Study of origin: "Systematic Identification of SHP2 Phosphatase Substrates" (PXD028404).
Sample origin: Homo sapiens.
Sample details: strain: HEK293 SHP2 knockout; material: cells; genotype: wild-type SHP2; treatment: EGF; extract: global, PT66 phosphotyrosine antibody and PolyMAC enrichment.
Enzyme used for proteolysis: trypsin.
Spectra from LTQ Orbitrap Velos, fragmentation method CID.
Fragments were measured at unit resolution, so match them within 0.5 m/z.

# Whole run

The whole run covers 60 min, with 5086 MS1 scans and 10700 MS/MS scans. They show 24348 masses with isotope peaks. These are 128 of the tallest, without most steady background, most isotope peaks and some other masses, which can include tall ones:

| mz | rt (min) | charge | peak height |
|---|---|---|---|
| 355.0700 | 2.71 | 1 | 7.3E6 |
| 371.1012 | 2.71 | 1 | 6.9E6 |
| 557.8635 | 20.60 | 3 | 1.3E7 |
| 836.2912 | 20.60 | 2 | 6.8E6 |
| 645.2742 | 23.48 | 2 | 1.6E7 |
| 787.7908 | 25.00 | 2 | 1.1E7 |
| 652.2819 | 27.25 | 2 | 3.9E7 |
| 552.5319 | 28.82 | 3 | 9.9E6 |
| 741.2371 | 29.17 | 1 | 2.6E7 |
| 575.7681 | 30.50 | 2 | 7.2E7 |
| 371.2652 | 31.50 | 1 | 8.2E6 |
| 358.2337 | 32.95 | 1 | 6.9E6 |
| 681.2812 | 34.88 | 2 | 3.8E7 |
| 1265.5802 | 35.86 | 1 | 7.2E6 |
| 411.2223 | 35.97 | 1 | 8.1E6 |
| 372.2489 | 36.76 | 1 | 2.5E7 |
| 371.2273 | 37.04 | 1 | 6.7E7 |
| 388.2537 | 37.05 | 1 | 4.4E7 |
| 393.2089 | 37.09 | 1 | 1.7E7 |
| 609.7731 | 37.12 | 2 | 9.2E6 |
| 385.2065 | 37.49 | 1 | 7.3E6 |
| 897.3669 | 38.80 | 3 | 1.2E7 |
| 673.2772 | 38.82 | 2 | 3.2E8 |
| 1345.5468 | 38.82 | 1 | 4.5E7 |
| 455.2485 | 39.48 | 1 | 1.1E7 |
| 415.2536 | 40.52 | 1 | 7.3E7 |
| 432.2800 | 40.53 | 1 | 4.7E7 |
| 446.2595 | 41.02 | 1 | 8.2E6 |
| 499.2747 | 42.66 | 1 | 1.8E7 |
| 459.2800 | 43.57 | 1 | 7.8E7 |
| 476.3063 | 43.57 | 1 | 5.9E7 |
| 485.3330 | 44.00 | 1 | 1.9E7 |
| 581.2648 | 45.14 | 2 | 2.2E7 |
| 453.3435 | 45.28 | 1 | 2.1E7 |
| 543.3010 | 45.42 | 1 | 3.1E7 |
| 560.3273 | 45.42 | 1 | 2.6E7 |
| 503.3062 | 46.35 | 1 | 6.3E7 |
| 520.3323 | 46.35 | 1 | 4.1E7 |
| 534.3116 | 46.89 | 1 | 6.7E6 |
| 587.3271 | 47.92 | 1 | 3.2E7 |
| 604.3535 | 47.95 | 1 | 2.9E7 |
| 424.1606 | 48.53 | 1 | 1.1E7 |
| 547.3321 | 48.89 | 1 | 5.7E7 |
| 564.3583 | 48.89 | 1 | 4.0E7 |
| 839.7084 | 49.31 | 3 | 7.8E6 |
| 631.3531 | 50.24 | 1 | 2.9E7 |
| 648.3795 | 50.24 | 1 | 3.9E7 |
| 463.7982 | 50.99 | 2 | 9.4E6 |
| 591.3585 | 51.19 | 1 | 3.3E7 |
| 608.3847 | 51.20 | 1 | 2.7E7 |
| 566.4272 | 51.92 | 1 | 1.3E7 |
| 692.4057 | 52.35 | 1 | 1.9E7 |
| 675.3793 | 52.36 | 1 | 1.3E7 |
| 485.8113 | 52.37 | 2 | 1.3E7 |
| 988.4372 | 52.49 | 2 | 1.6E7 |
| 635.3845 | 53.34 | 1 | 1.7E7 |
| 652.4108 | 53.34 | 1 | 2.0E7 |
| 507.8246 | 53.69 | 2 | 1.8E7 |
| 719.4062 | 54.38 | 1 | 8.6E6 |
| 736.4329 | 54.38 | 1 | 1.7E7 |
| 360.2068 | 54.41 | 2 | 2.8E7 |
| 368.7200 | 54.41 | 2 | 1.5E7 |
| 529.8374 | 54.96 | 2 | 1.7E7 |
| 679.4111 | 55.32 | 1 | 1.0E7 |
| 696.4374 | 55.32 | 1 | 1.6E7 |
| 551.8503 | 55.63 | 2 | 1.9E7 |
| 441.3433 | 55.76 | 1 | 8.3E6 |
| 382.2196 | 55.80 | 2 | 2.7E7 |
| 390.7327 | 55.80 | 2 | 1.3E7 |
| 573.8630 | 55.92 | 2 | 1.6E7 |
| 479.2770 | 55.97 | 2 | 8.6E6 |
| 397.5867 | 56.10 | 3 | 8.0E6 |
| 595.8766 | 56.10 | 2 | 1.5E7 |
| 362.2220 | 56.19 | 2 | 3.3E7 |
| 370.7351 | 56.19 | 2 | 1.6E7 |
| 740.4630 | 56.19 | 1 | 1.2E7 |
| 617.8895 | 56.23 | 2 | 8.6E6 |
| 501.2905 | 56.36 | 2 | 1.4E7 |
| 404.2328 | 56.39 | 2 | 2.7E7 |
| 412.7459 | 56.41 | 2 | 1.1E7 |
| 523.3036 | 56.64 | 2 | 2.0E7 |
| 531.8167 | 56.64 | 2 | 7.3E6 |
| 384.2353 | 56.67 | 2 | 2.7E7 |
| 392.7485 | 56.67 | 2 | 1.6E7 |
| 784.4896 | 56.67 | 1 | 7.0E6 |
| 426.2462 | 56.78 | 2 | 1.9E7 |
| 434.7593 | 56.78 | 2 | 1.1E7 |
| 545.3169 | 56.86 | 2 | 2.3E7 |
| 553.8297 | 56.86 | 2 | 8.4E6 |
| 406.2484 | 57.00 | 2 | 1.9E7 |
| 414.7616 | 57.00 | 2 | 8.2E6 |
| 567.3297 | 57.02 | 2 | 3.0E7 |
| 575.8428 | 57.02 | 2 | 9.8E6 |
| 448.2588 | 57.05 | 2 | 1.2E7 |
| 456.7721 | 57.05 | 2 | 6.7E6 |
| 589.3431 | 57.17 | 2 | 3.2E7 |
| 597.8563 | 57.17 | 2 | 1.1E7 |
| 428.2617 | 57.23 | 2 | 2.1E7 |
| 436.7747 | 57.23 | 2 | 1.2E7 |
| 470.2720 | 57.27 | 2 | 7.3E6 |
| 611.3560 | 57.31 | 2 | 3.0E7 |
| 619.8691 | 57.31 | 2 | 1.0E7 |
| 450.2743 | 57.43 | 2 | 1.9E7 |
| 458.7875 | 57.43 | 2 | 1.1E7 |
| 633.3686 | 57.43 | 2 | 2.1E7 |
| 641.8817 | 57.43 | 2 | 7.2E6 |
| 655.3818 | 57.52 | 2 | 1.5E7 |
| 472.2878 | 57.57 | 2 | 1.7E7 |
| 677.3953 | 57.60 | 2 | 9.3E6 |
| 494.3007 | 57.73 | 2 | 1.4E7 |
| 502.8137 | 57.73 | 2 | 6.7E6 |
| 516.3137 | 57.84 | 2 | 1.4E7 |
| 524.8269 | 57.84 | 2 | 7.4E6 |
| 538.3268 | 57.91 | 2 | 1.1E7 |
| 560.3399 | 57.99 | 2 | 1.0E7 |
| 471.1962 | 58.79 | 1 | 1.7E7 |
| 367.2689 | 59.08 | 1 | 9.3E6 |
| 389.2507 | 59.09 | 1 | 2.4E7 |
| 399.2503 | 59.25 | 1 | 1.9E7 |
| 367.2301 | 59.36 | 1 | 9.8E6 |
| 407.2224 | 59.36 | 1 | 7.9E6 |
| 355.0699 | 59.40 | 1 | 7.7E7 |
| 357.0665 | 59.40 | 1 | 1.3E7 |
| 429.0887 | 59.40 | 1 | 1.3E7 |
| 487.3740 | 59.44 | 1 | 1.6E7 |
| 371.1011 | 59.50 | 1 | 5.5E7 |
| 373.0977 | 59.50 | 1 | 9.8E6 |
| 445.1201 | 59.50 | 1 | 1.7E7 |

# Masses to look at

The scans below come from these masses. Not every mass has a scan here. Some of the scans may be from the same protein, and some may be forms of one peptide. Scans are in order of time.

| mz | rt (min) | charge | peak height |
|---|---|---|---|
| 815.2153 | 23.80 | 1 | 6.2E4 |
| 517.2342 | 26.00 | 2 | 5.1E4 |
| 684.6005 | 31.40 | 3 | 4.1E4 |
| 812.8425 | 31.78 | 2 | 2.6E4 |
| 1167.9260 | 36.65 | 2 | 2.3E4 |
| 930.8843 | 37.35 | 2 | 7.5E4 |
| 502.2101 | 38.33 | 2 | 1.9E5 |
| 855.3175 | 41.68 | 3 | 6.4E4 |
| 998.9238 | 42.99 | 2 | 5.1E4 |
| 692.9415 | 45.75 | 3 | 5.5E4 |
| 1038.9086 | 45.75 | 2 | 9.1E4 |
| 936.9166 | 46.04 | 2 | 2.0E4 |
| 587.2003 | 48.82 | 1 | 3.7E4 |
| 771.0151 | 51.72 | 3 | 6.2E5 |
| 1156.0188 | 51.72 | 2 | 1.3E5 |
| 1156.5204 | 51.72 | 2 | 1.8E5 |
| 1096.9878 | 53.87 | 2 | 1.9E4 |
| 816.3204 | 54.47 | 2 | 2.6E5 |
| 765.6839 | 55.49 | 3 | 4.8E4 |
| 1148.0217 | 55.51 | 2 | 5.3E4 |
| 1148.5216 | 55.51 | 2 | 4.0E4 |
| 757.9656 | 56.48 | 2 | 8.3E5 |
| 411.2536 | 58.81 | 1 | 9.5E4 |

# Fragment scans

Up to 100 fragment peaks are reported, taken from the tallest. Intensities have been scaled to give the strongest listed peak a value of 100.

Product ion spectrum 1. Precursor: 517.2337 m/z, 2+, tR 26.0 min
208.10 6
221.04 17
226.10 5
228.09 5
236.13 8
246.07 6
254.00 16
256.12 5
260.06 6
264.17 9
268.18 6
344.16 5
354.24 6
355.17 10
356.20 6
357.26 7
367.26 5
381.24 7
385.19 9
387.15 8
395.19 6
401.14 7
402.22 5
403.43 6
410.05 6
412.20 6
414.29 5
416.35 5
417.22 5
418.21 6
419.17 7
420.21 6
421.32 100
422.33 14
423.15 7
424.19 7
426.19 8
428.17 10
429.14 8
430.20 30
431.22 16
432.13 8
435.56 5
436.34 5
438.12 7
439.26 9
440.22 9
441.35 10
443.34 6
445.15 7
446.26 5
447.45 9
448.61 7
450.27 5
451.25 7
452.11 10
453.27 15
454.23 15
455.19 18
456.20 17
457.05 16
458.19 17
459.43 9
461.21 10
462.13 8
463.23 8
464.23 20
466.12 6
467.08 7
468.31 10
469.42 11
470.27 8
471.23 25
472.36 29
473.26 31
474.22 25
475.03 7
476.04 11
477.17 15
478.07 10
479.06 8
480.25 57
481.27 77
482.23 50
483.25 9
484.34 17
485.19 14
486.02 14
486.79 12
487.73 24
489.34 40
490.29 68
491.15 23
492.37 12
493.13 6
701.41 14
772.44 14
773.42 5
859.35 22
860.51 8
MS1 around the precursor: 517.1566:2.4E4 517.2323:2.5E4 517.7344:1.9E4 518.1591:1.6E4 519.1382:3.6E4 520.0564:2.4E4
Match: SSSAYT(+79.97)PLK
Estimated probability: 0.45
Alternatives: SSSAY(+79.97)TPLK, 0.40
Protein: Natural cytotoxicity triggering receptor 3 ligand 1 (NCR3LG1, Q68D85)
Peak annotations for the first candidate:
| m/z | ion |
|---|---|
| 260.06 | y2 |
| 357.26 | y3 |
| 701.41 | y5 |
| 772.44 | y6 |
| 859.35 | y7 |
| 430.20 | y7^2 |
| 421.32 | y7-18^2 |
| 773.42 | y6 isotope |
| 860.51 | y7 isotope |

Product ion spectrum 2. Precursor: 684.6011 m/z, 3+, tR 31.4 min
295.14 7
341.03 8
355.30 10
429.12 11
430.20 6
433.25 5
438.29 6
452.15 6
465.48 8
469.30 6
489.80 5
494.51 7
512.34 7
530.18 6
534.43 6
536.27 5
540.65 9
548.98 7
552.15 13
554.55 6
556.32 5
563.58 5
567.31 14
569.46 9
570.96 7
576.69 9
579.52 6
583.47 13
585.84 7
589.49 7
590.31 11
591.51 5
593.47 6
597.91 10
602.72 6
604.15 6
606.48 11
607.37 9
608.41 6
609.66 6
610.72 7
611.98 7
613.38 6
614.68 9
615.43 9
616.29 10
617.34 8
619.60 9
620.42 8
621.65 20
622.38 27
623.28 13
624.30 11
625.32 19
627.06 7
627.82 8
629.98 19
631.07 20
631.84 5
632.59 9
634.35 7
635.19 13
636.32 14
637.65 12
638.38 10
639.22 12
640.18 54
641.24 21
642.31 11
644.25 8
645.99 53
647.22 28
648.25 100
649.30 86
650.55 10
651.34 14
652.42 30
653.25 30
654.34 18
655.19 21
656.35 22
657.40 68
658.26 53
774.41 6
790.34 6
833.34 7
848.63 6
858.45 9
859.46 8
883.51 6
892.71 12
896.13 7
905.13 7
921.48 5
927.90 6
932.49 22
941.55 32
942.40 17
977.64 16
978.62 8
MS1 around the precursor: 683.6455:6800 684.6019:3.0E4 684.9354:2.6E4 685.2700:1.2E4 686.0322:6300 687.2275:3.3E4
Match: VASETHS(+79.97)EGSEY(+79.97)EELPK
Estimated probability: 0.55
Alternatives: VASETHSEGS(+79.97)EY(+79.97)EELPK, 0.15; VASETHS(+79.97)EGS(+79.97)EYEELPK, 0.10; VASET(+79.97)HSEGSEY(+79.97)EELPK, 0.05
Protein: Protein PRRC2B (PRRC2B, Q5JSZ5)
Peak annotations for the first candidate:
| m/z | ion |
|---|---|
| 615.43 | y5 |
| 858.45 | y6 |
| 631.07 | y10^2 |
| 833.34 | y13^2 |
| 941.55 | y15^2 |
| 625.32 | b6 |
| 921.48 | b8 |
| 597.91 | b11^2 |
| 927.90 | y16-98^2 |
| 548.98 | b11-98^2 |
| 652.42 | prec-98^3 |

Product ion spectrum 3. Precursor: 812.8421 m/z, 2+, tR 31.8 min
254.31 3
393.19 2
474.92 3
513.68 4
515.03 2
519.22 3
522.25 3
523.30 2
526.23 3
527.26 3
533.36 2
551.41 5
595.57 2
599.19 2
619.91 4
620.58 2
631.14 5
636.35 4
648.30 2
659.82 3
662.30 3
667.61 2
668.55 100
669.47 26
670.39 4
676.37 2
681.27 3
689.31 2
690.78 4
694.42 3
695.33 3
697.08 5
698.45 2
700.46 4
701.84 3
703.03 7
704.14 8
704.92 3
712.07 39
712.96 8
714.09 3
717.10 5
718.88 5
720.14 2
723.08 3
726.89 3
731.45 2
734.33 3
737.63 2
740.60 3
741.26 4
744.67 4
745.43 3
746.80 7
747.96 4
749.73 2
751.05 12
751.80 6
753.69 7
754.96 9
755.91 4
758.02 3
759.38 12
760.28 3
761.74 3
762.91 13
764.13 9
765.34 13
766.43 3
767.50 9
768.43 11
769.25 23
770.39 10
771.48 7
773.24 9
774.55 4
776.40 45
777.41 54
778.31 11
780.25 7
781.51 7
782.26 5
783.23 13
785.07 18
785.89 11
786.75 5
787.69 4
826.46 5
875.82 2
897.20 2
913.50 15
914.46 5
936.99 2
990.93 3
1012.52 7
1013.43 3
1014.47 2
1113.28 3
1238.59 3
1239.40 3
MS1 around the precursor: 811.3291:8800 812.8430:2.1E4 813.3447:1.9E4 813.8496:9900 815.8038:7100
Match: TTSPPEVSGY(+79.97)SYEK
Estimated probability: 0.40
Alternatives: TTSPPEVSGYSY(+79.97)EK, 0.25; TTSPPEVSGYS(+79.97)YEK, 0.15; TTSPPEVS(+79.97)GYSYEK, 0.10
Protein: Microtubule-associated protein 1B (MAP1B, P46821)
Peak annotations for the first candidate:
| m/z | ion |
|---|---|
| 526.23 | y4 |
| 769.25 | y5 |
| 913.50 | y7 |
| 1012.52 | y8 |
| 1238.59 | y10 |
| 668.55 | y11^2 |
| 712.07 | y12^2 |
| 770.39 | y5 isotope |
| 914.46 | y7 isotope |
| 1013.43 | y8 isotope |
| 1239.40 | y10 isotope |

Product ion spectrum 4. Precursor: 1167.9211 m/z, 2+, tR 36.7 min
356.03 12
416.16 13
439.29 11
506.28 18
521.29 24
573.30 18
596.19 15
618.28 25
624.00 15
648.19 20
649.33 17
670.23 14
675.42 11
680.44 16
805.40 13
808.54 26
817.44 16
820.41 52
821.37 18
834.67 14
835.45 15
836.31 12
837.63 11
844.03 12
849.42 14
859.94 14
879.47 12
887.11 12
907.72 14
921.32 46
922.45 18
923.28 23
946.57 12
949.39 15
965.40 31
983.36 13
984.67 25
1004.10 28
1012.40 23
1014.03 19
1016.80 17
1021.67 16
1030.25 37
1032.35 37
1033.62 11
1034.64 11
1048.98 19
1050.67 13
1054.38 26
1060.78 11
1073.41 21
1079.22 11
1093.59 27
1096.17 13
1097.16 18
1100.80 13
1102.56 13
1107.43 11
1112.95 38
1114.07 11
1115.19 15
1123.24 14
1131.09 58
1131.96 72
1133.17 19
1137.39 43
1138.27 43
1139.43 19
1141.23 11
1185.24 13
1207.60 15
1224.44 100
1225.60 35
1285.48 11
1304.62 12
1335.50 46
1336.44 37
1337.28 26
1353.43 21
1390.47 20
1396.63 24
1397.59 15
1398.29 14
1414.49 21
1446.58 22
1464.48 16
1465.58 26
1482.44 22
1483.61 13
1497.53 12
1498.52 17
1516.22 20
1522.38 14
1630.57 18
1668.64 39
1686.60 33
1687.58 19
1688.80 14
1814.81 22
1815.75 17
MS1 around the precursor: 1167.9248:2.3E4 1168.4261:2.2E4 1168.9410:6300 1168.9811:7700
Match: FEDEGAGFEESSETGDY(+79.97)EEK
Estimated probability: 0.99
Protein: Microtubule-associated protein 1B (MAP1B, P46821)
Peak annotations:
| m/z | ion |
|---|---|
| 648.19 | y4 |
| 820.41 | y6 |
| 921.32 | y7 |
| 1137.39 | y9 |
| 1224.44 | y10 |
| 1353.43 | y11 |
| 1482.44 | y12 |
| 1686.60 | y14 |
| 844.03 | y14^2 |
| 879.47 | y15^2 |
| 1030.25 | y18^2 |
| 521.29 | b4 |
| 1285.48 | b12 |
| 1414.49 | b13 |
| 1032.35 | y8-18 |
| 1464.48 | y12-18 |
| 1497.53 | b14-18 |
| 821.37 | y6 isotope |
| 922.45 | y7 isotope |
| 1225.60 | y10 isotope |
| 1483.61 | y12 isotope |

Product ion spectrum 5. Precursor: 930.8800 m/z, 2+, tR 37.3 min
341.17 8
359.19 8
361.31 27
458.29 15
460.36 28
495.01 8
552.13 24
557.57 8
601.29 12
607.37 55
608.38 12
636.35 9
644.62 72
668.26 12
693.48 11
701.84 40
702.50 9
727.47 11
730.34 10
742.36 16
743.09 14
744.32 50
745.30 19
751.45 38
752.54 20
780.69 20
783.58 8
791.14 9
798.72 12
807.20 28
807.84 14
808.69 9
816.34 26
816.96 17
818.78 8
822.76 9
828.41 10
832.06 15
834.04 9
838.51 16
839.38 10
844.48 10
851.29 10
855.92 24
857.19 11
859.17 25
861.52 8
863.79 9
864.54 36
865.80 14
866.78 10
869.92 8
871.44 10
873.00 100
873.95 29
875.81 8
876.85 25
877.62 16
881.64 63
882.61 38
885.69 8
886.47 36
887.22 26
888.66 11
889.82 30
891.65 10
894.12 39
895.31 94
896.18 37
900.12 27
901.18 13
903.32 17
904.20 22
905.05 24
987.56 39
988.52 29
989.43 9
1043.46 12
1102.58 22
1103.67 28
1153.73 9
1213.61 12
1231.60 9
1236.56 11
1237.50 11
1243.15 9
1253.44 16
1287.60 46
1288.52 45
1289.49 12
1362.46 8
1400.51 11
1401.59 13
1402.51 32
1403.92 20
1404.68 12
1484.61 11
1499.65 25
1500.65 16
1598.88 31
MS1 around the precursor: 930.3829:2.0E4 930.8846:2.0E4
Match: DNEVDGQDY(+79.97)HFVVSR isolated at M+1
Estimated probability: 0.75
Alternatives: DNEVDGQ(+0.98)DY(+79.97)HFVVSR, 0.20
Protein: Disks large homolog 3 (DLG3, Q92796)
Peak annotations for the first candidate:
| m/z | ion |
|---|---|
| 361.31 | y3 |
| 460.36 | y4 |
| 607.37 | y5 |
| 744.32 | y6 |
| 987.56 | y7 |
| 1102.58 | y8 |
| 1287.60 | y10 |
| 644.62 | y10^2 |
| 1402.51 | y11 |
| 701.84 | y11^2 |
| 751.45 | y12^2 |
| 873.00 | y14^2 |
| 359.19 | b3 |
| 458.29 | b4 |
| 1253.44 | b10 |
| 1400.51 | b11 |
| 1499.65 | b12 |
| 1598.88 | b13 |
| 727.47 | y6-17 |
| 341.17 | b3-18 |
| 608.38 | y5 isotope |
| 745.30 | y6 isotope |
| 988.52 | y7 isotope |
| 1288.52 | y10 isotope |
| 1500.65 | b12 isotope |

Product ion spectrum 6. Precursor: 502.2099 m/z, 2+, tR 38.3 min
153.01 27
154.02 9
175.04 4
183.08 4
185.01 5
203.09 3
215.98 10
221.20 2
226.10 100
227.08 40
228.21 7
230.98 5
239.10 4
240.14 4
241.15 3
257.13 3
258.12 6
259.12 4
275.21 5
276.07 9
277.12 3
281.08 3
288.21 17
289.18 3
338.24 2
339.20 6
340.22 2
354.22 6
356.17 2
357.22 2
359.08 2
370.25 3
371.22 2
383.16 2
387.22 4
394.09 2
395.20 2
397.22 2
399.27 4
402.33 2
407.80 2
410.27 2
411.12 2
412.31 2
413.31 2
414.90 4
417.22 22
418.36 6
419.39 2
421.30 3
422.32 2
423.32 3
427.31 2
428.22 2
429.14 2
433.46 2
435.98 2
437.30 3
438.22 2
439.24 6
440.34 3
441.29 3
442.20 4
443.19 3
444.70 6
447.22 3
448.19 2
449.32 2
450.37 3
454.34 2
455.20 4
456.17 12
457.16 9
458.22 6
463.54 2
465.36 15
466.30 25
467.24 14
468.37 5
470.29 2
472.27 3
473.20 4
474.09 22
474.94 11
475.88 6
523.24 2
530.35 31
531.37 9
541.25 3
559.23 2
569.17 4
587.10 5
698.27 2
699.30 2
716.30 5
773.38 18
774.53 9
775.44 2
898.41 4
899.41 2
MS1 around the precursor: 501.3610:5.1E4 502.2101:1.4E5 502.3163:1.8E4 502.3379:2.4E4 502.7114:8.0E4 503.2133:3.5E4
Match: DDY(+79.97)IELR
Estimated probability: 0.99
Protein: m7GpppN-mRNA hydrolase (DCP2, Q8IU60)
Peak annotations:
| m/z | ion |
|---|---|
| 175.04 | y1 |
| 288.21 | y2 |
| 417.22 | y3 |
| 530.35 | y4 |
| 773.38 | y5 |
| 230.98 | b2 |
| 474.09 | b3 |
| 587.10 | b4 |
| 716.30 | b5 |
| 399.27 | y3-18 |
| 456.17 | b3-18 |
| 569.17 | b4-18 |
| 698.27 | b5-18 |
| 203.09 | a2 |
| 418.36 | y3 isotope |
| 531.37 | y4 isotope |
| 774.53 | y5 isotope |

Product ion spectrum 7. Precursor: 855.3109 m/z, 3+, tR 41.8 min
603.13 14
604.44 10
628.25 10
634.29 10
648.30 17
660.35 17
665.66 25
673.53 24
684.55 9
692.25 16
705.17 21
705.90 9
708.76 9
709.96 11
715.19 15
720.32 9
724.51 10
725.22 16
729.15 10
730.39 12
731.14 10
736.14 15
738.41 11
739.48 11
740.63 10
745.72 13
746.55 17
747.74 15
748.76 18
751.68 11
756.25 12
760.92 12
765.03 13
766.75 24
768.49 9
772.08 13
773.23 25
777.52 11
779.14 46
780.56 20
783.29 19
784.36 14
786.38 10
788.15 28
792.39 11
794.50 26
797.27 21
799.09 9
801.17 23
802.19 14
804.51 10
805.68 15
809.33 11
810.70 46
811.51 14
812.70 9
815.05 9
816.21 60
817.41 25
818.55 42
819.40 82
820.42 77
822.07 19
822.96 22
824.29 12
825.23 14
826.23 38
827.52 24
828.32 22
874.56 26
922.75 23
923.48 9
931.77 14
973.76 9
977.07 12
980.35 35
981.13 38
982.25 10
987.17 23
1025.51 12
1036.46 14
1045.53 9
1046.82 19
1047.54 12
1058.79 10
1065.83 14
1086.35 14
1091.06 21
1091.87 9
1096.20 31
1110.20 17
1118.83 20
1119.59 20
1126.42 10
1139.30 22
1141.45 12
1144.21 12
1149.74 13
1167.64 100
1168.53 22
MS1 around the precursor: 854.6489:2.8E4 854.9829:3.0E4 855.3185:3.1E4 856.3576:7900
Match: DLGSTEDGDGT(+79.97)DDFLT(+79.97)DKEDEK isolated at M+2
Estimated probability: 0.15
Alternatives: DLGST(+79.97)EDGDGTDDFLT(+79.97)DKEDEK isolated at M+2, 0.10; DLGS(+79.97)TEDGDGTDDFLT(+79.97)DKEDEK isolated at M+2, 0.10; anything else, 0.65
Protein: Surfeit locus protein 2 (SURF2, Q15527), if the peptide is right
Peak annotations for the first candidate:
| m/z | ion |
|---|---|
| 648.30 | y5 |
| 980.35 | y16^2 |
| 1167.64 | y20^2 |

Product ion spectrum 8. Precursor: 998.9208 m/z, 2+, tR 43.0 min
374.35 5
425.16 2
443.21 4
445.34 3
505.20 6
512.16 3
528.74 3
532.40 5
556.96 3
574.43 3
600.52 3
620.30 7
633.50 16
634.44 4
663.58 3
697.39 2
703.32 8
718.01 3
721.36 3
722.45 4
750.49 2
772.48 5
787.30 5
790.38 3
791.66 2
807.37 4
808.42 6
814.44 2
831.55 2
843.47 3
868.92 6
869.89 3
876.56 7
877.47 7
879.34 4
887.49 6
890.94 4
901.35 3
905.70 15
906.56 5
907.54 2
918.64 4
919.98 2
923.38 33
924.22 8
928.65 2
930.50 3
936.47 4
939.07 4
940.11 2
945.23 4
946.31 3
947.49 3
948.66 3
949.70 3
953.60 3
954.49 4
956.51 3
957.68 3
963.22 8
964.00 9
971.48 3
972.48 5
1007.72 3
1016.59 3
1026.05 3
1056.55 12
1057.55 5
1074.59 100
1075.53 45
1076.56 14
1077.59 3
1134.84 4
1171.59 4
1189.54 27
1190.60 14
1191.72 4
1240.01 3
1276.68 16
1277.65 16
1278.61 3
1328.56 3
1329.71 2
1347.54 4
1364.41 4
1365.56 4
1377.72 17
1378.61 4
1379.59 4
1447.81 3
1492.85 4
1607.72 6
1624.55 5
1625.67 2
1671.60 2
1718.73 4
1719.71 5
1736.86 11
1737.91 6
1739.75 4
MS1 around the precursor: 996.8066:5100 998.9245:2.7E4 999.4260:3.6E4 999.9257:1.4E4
Match: FLEDDTSDPTY(+79.97)TSALGGK
Estimated probability: 0.99
Protein: Ephrin type-B receptor 2 (EPHB2, P29323)
Peak annotations:
| m/z | ion |
|---|---|
| 374.35 | y4 |
| 445.34 | y5 |
| 532.40 | y6 |
| 633.50 | y7 |
| 876.56 | y8 |
| 1074.59 | y10 |
| 1189.54 | y11 |
| 1276.68 | y12 |
| 1377.72 | y13 |
| 1492.85 | y14 |
| 1607.72 | y15 |
| 505.20 | b4 |
| 620.30 | b5 |
| 721.36 | b6 |
| 808.42 | b7 |
| 923.38 | b8 |
| 1056.55 | y10-18 |
| 1171.59 | y11-18 |
| 703.32 | b6-18 |
| 790.38 | b7-18 |
| 1736.86 | y16 or b15 |
| 634.44 | y7 isotope |
| 924.22 | b8 isotope |
| 1075.53 | y10 isotope |
| 1190.60 | y11 isotope |
| 1277.65 | y12 isotope |
| 1378.61 | y13 isotope |

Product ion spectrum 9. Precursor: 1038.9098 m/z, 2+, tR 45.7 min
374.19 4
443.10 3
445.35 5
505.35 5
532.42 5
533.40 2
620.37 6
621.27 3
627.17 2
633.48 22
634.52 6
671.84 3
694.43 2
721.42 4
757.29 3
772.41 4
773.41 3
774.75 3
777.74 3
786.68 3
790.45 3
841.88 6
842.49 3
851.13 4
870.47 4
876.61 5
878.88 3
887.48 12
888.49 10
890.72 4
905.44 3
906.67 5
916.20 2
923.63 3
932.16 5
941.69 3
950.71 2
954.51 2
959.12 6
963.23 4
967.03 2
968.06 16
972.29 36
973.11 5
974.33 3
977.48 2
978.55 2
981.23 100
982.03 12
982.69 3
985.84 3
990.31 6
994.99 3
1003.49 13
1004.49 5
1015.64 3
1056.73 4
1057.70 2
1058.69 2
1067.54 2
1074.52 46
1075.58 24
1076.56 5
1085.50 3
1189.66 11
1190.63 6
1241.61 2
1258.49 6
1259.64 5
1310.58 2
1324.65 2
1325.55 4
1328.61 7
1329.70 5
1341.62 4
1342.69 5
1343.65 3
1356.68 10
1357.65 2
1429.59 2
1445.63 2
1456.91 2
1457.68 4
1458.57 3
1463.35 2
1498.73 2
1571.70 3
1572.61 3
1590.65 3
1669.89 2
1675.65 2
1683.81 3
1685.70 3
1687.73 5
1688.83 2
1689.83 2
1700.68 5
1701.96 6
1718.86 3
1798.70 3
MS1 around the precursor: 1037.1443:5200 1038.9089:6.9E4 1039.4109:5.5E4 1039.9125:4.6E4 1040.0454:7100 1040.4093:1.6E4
Compared with scan 8, the neutral mass is about 79.98 Da heavier. The peaks in common include that scan's b5, b6, y5, y6, y7, y8, y10 and y11. Moved by the same mass: scan 8's b8 to 1003.49, y12 to 1356.68, y13 to 1457.68, y14 to 1572.61, y15 to 1687.73.
Match: FLEDDTS(+79.97)DPTY(+79.97)TSALGGK
Estimated probability: 0.95
Protein: Ephrin type-B receptor 2 (EPHB2, P29323)
Peak annotations:
| m/z | ion |
|---|---|
| 445.35 | y5 |
| 532.42 | y6 |
| 633.48 | y7 |
| 876.61 | y8 |
| 1074.52 | y10 |
| 1189.66 | y11 |
| 1356.68 | y12 |
| 1457.68 | y13 |
| 1572.61 | y14 |
| 1687.73 | y15 |
| 505.35 | b4 |
| 620.37 | b5 |
| 721.42 | b6 |
| 1003.49 | b8 |
| 790.45 | b7-98 |
| 870.47 | b7-18 |
| 905.44 | b8-98 |
| 1685.70 | b14-18 |
| 533.40 | y6 isotope |
| 621.27 | b5 isotope |
| 634.52 | y7 isotope |
| 1004.49 | b8 isotope |
| 1075.58 | y10 isotope |
| 1190.63 | y11 isotope |
| 1357.65 | y12 isotope |
| 1458.57 | y13 isotope |
| 1688.83 | y15 isotope |

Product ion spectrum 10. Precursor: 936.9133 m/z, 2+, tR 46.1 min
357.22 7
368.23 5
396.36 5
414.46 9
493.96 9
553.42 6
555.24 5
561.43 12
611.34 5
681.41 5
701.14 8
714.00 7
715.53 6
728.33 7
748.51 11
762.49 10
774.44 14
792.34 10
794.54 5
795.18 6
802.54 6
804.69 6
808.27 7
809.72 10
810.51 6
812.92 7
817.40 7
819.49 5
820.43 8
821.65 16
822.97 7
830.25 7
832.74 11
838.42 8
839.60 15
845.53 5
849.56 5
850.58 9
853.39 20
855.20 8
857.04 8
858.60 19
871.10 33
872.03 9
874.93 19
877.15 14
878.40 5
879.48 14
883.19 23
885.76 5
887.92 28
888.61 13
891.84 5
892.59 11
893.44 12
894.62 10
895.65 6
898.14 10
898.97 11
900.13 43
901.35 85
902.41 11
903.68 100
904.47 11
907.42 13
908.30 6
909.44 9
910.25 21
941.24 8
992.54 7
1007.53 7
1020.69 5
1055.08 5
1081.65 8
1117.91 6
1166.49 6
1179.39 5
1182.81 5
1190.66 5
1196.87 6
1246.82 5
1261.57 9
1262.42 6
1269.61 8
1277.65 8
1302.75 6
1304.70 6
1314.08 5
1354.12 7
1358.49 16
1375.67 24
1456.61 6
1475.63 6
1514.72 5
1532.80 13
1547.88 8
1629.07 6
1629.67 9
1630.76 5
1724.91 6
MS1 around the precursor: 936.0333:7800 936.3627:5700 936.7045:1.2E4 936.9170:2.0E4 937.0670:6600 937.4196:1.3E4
Match: VVEAVNS(+79.97)DSDSEFGIPK
Estimated probability: 0.70
Alternatives: VVEAVNSDSDS(+79.97)EFGIPK, 0.20; VVEAVNSDS(+79.97)DSEFGIPK, 0.10
Protein: DNA topoisomerase 2-beta (TOP2B, Q02880)
Peak annotations for the first candidate:
| m/z | ion |
|---|---|
| 357.22 | y3 |
| 414.46 | y4 |
| 561.43 | y5 |
| 892.59 | y8 |
| 1261.57 | y11 |
| 1375.67 | y12 |
| 1629.67 | b15 |
| 396.36 | y4-18 |
| 1277.65 | y12-98 |
| 1358.49 | y12-17 |
| 1456.61 | y13-18 |
| 681.41 | b7-98 |
| 762.49 | b7-17 |
| 1166.49 | b11-17 |
| 1262.42 | y11 isotope |
| 1630.76 | b15 isotope |

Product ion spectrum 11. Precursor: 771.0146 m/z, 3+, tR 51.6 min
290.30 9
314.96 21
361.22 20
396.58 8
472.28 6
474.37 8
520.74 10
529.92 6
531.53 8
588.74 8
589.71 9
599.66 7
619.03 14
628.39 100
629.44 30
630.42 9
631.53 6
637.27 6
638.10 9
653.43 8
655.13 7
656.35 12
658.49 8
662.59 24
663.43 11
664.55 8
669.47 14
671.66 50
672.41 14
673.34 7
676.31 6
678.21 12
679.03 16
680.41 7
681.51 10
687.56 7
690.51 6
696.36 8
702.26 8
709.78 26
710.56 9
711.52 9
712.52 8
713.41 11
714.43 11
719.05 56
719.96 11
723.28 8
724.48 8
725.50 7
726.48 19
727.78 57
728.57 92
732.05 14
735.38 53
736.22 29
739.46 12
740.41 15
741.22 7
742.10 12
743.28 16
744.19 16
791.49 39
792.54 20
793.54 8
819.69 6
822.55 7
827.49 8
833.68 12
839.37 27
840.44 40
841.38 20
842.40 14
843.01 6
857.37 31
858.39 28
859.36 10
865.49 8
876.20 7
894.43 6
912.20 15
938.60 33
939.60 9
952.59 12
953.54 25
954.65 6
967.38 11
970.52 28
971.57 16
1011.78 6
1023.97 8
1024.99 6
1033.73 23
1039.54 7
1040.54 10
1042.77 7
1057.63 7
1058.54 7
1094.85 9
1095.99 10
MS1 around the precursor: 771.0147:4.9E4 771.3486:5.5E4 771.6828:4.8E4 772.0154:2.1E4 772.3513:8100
Match: DLY(+79.97)ANTVLSGGTTM(+15.99)YPGIADR
Estimated probability: 0.98
Protein: Actin, cytoplasmic 2 (ACTG1, P63261) (or a close relative)
Peak annotations:
| m/z | ion |
|---|---|
| 290.30 | y2 |
| 361.22 | y3 |
| 474.37 | y4 |
| 628.39 | y6 |
| 791.49 | y7 |
| 938.60 | y8 |
| 671.66 | y13^2 |
| 727.78 | y14^2 |
| 472.28 | b3 |
| 857.37 | b7 |
| 970.52 | b8 |
| 1057.63 | b9 |
| 687.56 | b13^2 |
| 719.05 | y14-18^2 |
| 839.37 | b7-18 |
| 1040.54 | b9-17 |
| 629.44 | y6 isotope |
| 792.54 | y7 isotope |
| 939.60 | y8 isotope |
| 971.57 | b8 isotope |

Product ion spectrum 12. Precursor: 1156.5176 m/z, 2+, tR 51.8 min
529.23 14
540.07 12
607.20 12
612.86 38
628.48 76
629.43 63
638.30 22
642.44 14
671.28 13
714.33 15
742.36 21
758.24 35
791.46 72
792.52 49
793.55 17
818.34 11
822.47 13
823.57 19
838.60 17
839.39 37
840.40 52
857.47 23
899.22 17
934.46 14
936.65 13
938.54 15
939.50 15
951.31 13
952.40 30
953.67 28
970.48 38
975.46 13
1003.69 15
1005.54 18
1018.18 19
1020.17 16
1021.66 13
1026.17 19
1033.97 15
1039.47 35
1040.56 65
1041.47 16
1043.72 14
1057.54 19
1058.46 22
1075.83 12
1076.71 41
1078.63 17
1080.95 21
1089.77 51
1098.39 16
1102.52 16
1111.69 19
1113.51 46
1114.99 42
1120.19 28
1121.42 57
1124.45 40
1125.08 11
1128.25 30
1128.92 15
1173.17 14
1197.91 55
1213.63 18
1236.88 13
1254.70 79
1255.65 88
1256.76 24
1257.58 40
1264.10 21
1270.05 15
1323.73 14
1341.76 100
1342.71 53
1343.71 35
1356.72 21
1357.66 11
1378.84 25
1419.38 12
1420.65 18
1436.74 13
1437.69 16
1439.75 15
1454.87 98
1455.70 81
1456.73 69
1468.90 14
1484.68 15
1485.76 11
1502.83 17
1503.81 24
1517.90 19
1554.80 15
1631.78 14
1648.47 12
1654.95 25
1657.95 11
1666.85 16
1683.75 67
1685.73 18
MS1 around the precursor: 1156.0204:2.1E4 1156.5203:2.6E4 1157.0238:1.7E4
Match: DLY(+79.97)ANTVLSGGTTM(+15.99)YPGIADR isolated at M+1
Estimated probability: 0.99
Protein: Actin, cytoplasmic 2 (ACTG1, P63261) (or a close relative)
Peak annotations:
| m/z | ion |
|---|---|
| 628.48 | y6 |
| 791.46 | y7 |
| 938.54 | y8 |
| 1039.47 | y9 |
| 1197.91 | y11 |
| 1254.70 | y12 |
| 1341.76 | y13 |
| 1454.87 | y14 |
| 1654.95 | y16 |
| 758.24 | b6 |
| 857.47 | b7 |
| 970.48 | b8 |
| 1057.54 | b9 |
| 1683.75 | b15 |
| 1323.73 | y13-18 |
| 839.39 | b7-18 |
| 840.40 | b7-17 |
| 952.40 | b8-18 |
| 1040.56 | b9-17 |
| 1356.72 | b13-17 |
| 1502.83 | b14-18 |
| 1503.81 | b14-17 |
| 1666.85 | b15-17 |
| 1041.47 | b9-17 isotope |
| 1342.71 | y13 isotope |
| 1357.66 | b13-17 isotope |
| 1455.70 | y14 isotope |

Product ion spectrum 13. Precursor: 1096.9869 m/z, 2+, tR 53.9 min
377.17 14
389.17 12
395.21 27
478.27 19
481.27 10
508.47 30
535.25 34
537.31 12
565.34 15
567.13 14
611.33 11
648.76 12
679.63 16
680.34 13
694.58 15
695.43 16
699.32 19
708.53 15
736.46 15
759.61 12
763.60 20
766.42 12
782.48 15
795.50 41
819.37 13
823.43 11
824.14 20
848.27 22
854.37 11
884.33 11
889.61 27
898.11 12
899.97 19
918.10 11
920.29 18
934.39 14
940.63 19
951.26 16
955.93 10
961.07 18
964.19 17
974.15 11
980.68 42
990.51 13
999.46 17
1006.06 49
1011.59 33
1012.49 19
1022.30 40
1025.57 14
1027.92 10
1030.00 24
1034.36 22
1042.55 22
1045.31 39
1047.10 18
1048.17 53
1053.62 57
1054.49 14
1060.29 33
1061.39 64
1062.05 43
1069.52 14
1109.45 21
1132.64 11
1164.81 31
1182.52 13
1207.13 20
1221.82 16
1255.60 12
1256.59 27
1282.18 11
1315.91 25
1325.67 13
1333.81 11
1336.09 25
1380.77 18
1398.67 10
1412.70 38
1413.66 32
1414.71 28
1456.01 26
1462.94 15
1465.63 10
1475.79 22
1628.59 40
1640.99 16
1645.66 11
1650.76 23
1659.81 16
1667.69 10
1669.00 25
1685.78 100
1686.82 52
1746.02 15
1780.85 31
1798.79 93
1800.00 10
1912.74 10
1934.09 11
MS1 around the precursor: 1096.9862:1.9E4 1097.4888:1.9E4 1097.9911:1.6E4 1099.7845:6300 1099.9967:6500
Match: SPPLIGSESAY(+79.97)ESFLSADDK
Estimated probability: 0.98
Protein: Microtubule-associated protein 1B (MAP1B, P46821)
Peak annotations:
| m/z | ion |
|---|---|
| 377.17 | y3 |
| 535.25 | y5 |
| 795.50 | y7 |
| 1011.59 | y9 |
| 1325.67 | y11 |
| 1412.70 | y12 |
| 1628.59 | y14 |
| 1685.78 | y15 |
| 1798.79 | y16 |
| 899.97 | y16^2 |
| 1053.62 | y19^2 |
| 395.21 | b4 |
| 508.47 | b5 |
| 565.34 | b6 |
| 1182.52 | b11 |
| 1398.67 | b13 |
| 763.60 | b8-18 |
| 1380.77 | b13-18 |
| 1012.49 | y9 isotope |
| 1413.66 | y12 isotope |
| 1686.82 | y15 isotope |

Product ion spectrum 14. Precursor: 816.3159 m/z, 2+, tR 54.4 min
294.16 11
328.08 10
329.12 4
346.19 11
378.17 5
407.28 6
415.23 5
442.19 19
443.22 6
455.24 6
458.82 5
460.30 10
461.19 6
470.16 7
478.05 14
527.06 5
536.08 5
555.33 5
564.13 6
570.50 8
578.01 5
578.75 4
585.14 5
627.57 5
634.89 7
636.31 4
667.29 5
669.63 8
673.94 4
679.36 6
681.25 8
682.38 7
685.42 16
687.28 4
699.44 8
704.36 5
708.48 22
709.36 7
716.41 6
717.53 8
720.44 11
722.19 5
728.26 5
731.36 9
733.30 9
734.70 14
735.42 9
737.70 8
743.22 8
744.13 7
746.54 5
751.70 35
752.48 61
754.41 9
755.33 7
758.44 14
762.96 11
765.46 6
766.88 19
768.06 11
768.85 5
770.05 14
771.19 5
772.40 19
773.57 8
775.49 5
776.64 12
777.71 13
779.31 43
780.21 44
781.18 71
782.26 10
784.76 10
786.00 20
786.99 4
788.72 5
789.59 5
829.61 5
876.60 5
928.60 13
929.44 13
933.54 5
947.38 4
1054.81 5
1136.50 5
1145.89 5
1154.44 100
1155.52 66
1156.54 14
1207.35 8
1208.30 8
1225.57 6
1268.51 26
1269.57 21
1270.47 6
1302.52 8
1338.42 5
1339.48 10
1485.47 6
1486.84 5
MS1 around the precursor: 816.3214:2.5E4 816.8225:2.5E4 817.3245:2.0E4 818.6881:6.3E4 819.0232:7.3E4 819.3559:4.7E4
Match: (+42.01)-SSM(+15.99)NPEY(+79.97)DYLFK
Estimated probability: 0.99
Protein: Ras-related protein Rab-1A (RAB1A, P62820)
Peak annotations:
| m/z | ion |
|---|---|
| 294.16 | y2 |
| 407.28 | y3 |
| 570.50 | y4 |
| 685.42 | y5 |
| 928.60 | y6 |
| 1154.44 | y8 |
| 1268.51 | y9 |
| 634.89 | y9^2 |
| 708.48 | y10^2 |
| 751.70 | y11^2 |
| 478.05 | b4 |
| 704.36 | b6 |
| 947.38 | b7 |
| 1338.42 | b10 |
| 667.29 | y5-18 |
| 1136.50 | y8-18 |
| 699.44 | y10-18^2 |
| 346.19 | b3-18 |
| 460.30 | b4-18 |
| 687.28 | b6-17 |
| 1207.35 | b9-18 |
| 1155.52 | y8 isotope |
| 1269.57 | y9 isotope |

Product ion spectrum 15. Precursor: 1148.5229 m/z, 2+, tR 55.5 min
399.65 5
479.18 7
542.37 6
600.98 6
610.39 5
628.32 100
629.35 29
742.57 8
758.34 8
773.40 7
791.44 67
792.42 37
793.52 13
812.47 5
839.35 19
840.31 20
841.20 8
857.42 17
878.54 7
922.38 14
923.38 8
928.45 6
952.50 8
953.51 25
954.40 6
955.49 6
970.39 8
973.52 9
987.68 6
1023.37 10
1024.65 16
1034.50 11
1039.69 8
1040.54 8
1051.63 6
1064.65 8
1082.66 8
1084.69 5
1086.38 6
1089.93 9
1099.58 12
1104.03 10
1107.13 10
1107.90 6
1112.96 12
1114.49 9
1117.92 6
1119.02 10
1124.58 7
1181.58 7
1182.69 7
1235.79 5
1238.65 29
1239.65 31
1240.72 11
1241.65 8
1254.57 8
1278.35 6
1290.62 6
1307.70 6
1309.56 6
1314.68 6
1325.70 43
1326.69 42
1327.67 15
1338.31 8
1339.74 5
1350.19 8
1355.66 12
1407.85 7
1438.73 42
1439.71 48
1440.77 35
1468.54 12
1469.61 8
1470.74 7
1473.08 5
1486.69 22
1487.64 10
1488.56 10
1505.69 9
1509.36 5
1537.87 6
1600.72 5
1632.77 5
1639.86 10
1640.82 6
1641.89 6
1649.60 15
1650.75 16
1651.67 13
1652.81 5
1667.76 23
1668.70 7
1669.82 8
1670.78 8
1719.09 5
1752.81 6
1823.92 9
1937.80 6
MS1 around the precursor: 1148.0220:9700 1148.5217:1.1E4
Match: DLY(+79.97)ANTVLSGGTTMYPGIADR isolated at M+1
Estimated probability: 0.99
Protein: Actin, cytoplasmic 2 (ACTG1, P63261) (or a close relative)
Peak annotations:
| m/z | ion |
|---|---|
| 628.32 | y6 |
| 791.44 | y7 |
| 922.38 | y8 |
| 1124.58 | y10 |
| 1181.58 | y11 |
| 1238.65 | y12 |
| 1325.70 | y13 |
| 1438.73 | y14 |
| 1537.87 | y15 |
| 1752.81 | y17 |
| 1823.92 | y18 |
| 758.34 | b6 |
| 857.42 | b7 |
| 970.39 | b8 |
| 1114.49 | b10 |
| 1667.76 | b15 |
| 610.39 | y6-18 |
| 773.40 | y7-18 |
| 1307.70 | y13-18 |
| 839.35 | b7-18 |
| 840.31 | b7-17 |
| 952.50 | b8-18 |
| 953.51 | b8-17 |
| 1040.54 | b9-17 |
| 1254.57 | b12-18 |
| 1355.66 | b13-18 |
| 1486.69 | b14-18 |
| 629.35 | y6 isotope |
| 792.42 | y7 isotope |
| 841.20 | b7-17 isotope |
| 923.38 | y8 isotope |
| 954.40 | b8-17 isotope |
| 1326.69 | y13 isotope |
| 1668.70 | b15 isotope |

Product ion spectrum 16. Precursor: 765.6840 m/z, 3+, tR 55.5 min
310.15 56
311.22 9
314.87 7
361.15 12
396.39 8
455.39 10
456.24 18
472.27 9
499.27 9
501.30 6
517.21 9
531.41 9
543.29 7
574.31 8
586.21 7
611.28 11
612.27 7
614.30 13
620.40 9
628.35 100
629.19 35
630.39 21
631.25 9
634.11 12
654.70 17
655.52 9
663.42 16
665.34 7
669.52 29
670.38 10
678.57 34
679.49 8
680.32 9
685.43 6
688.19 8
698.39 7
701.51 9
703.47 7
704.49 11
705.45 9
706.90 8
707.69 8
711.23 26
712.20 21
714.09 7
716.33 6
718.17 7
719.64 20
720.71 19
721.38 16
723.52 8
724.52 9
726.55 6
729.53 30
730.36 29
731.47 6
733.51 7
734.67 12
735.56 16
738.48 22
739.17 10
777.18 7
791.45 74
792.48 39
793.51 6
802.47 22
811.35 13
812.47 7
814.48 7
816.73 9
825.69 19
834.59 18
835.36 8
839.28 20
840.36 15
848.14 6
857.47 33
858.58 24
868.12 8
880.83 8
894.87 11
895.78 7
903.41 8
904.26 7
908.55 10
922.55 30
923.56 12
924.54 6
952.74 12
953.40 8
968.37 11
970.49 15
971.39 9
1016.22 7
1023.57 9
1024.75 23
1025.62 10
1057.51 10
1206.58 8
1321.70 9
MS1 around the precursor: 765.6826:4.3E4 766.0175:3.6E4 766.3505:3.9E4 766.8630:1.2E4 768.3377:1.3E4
Relative to scan 11, this peptide measures about 15.99 Da lighter. Recurring here: that scan's b3, b7, b8, b9, y3, y6 and y7. Shifted by that mass, divided by the ion's charge: scan 11's y8 to 922.55, y13^2 to 663.42.
Match: DLY(+79.97)ANTVLSGGTTMYPGIADR
Estimated probability: 0.98
Protein: Actin, cytoplasmic 2 (ACTG1, P63261) (or a close relative)
Peak annotations:
| m/z | ion |
|---|---|
| 361.15 | y3 |
| 531.41 | y5 |
| 628.35 | y6 |
| 314.87 | y6^2 |
| 791.45 | y7 |
| 396.39 | y7^2 |
| 922.55 | y8 |
| 1023.57 | y9 |
| 663.42 | y13^2 |
| 472.27 | b3 |
| 543.29 | b4 |
| 857.47 | b7 |
| 970.49 | b8 |
| 1057.51 | b9 |
| 834.59 | b15^2 |
| 968.37 | b18^2 |
| 953.40 | b8-17 |
| 678.57 | b13-18^2 |
| 629.19 | y6 isotope |
| 792.48 | y7 isotope |
| 923.56 | y8 isotope |
| 971.39 | b8 isotope |

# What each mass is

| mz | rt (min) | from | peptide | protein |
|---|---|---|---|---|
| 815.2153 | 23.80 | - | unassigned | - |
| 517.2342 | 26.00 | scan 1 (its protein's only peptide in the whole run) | SSSAYT(+79.97)PLK (site uncertain) | NCR3LG1 (rests on one peptide) |
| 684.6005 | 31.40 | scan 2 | VASETHS(+79.97)EGSEY(+79.97)EELPK (site uncertain) | PRRC2B |
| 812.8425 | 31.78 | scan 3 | TTSPPEVSGY(+79.97)SYEK (site uncertain) | MAP1B |
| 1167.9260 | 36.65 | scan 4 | FEDEGAGFEESSETGDY(+79.97)EEK | MAP1B |
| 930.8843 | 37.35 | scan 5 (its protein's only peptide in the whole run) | DNEVDGQDY(+79.97)HFVVSR isolated at M+1 (uncertain) | DLG3 (rests on one peptide) |
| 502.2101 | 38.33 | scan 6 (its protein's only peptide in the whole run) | DDY(+79.97)IELR | DCP2 (rests on one peptide) |
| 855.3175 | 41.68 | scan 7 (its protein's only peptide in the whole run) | DLGSTEDGDGT(+79.97)DDFLT(+79.97)DKEDEK isolated at M+2 (only a guess) | SURF2, if the peptide is right (rests on one peptide) |
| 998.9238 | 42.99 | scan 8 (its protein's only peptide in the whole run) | FLEDDTSDPTY(+79.97)TSALGGK | EPHB2 (rests on one peptide) |
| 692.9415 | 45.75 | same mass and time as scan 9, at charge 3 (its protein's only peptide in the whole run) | FLEDDTS(+79.97)DPTY(+79.97)TSALGGK | EPHB2 (rests on one peptide) |
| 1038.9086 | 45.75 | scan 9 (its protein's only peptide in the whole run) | FLEDDTS(+79.97)DPTY(+79.97)TSALGGK | EPHB2 (rests on one peptide) |
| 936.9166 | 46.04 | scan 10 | VVEAVNS(+79.97)DSDSEFGIPK (site uncertain) | TOP2B |
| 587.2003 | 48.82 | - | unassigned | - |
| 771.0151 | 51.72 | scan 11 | DLY(+79.97)ANTVLSGGTTM(+15.99)YPGIADR | ACTG1 (or a close relative) |
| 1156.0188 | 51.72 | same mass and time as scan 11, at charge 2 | DLY(+79.97)ANTVLSGGTTM(+15.99)YPGIADR | ACTG1 (or a close relative) |
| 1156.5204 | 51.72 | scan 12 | DLY(+79.97)ANTVLSGGTTM(+15.99)YPGIADR isolated at M+1 | ACTG1 (or a close relative) |
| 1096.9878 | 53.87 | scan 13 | SPPLIGSESAY(+79.97)ESFLSADDK | MAP1B |
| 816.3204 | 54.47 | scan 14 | (+42.01)-SSM(+15.99)NPEY(+79.97)DYLFK | RAB1A |
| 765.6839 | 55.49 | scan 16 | DLY(+79.97)ANTVLSGGTTMYPGIADR | ACTG1 (or a close relative) |
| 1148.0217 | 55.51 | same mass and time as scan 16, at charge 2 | DLY(+79.97)ANTVLSGGTTMYPGIADR | ACTG1 (or a close relative) |
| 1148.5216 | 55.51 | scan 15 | DLY(+79.97)ANTVLSGGTTMYPGIADR isolated at M+1 | ACTG1 (or a close relative) |
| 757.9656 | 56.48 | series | likely an ethoxylated polymer, one of a series 44.026 Da apart in neutral mass | - |
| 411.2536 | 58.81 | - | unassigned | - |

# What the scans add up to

- Scans 3, 4 and 13: 3 peptides of Microtubule-associated protein 1B (MAP1B, P46821). These scans cover residues 926-945, 1400-1419 and 1963-1976 of its 2468 residues.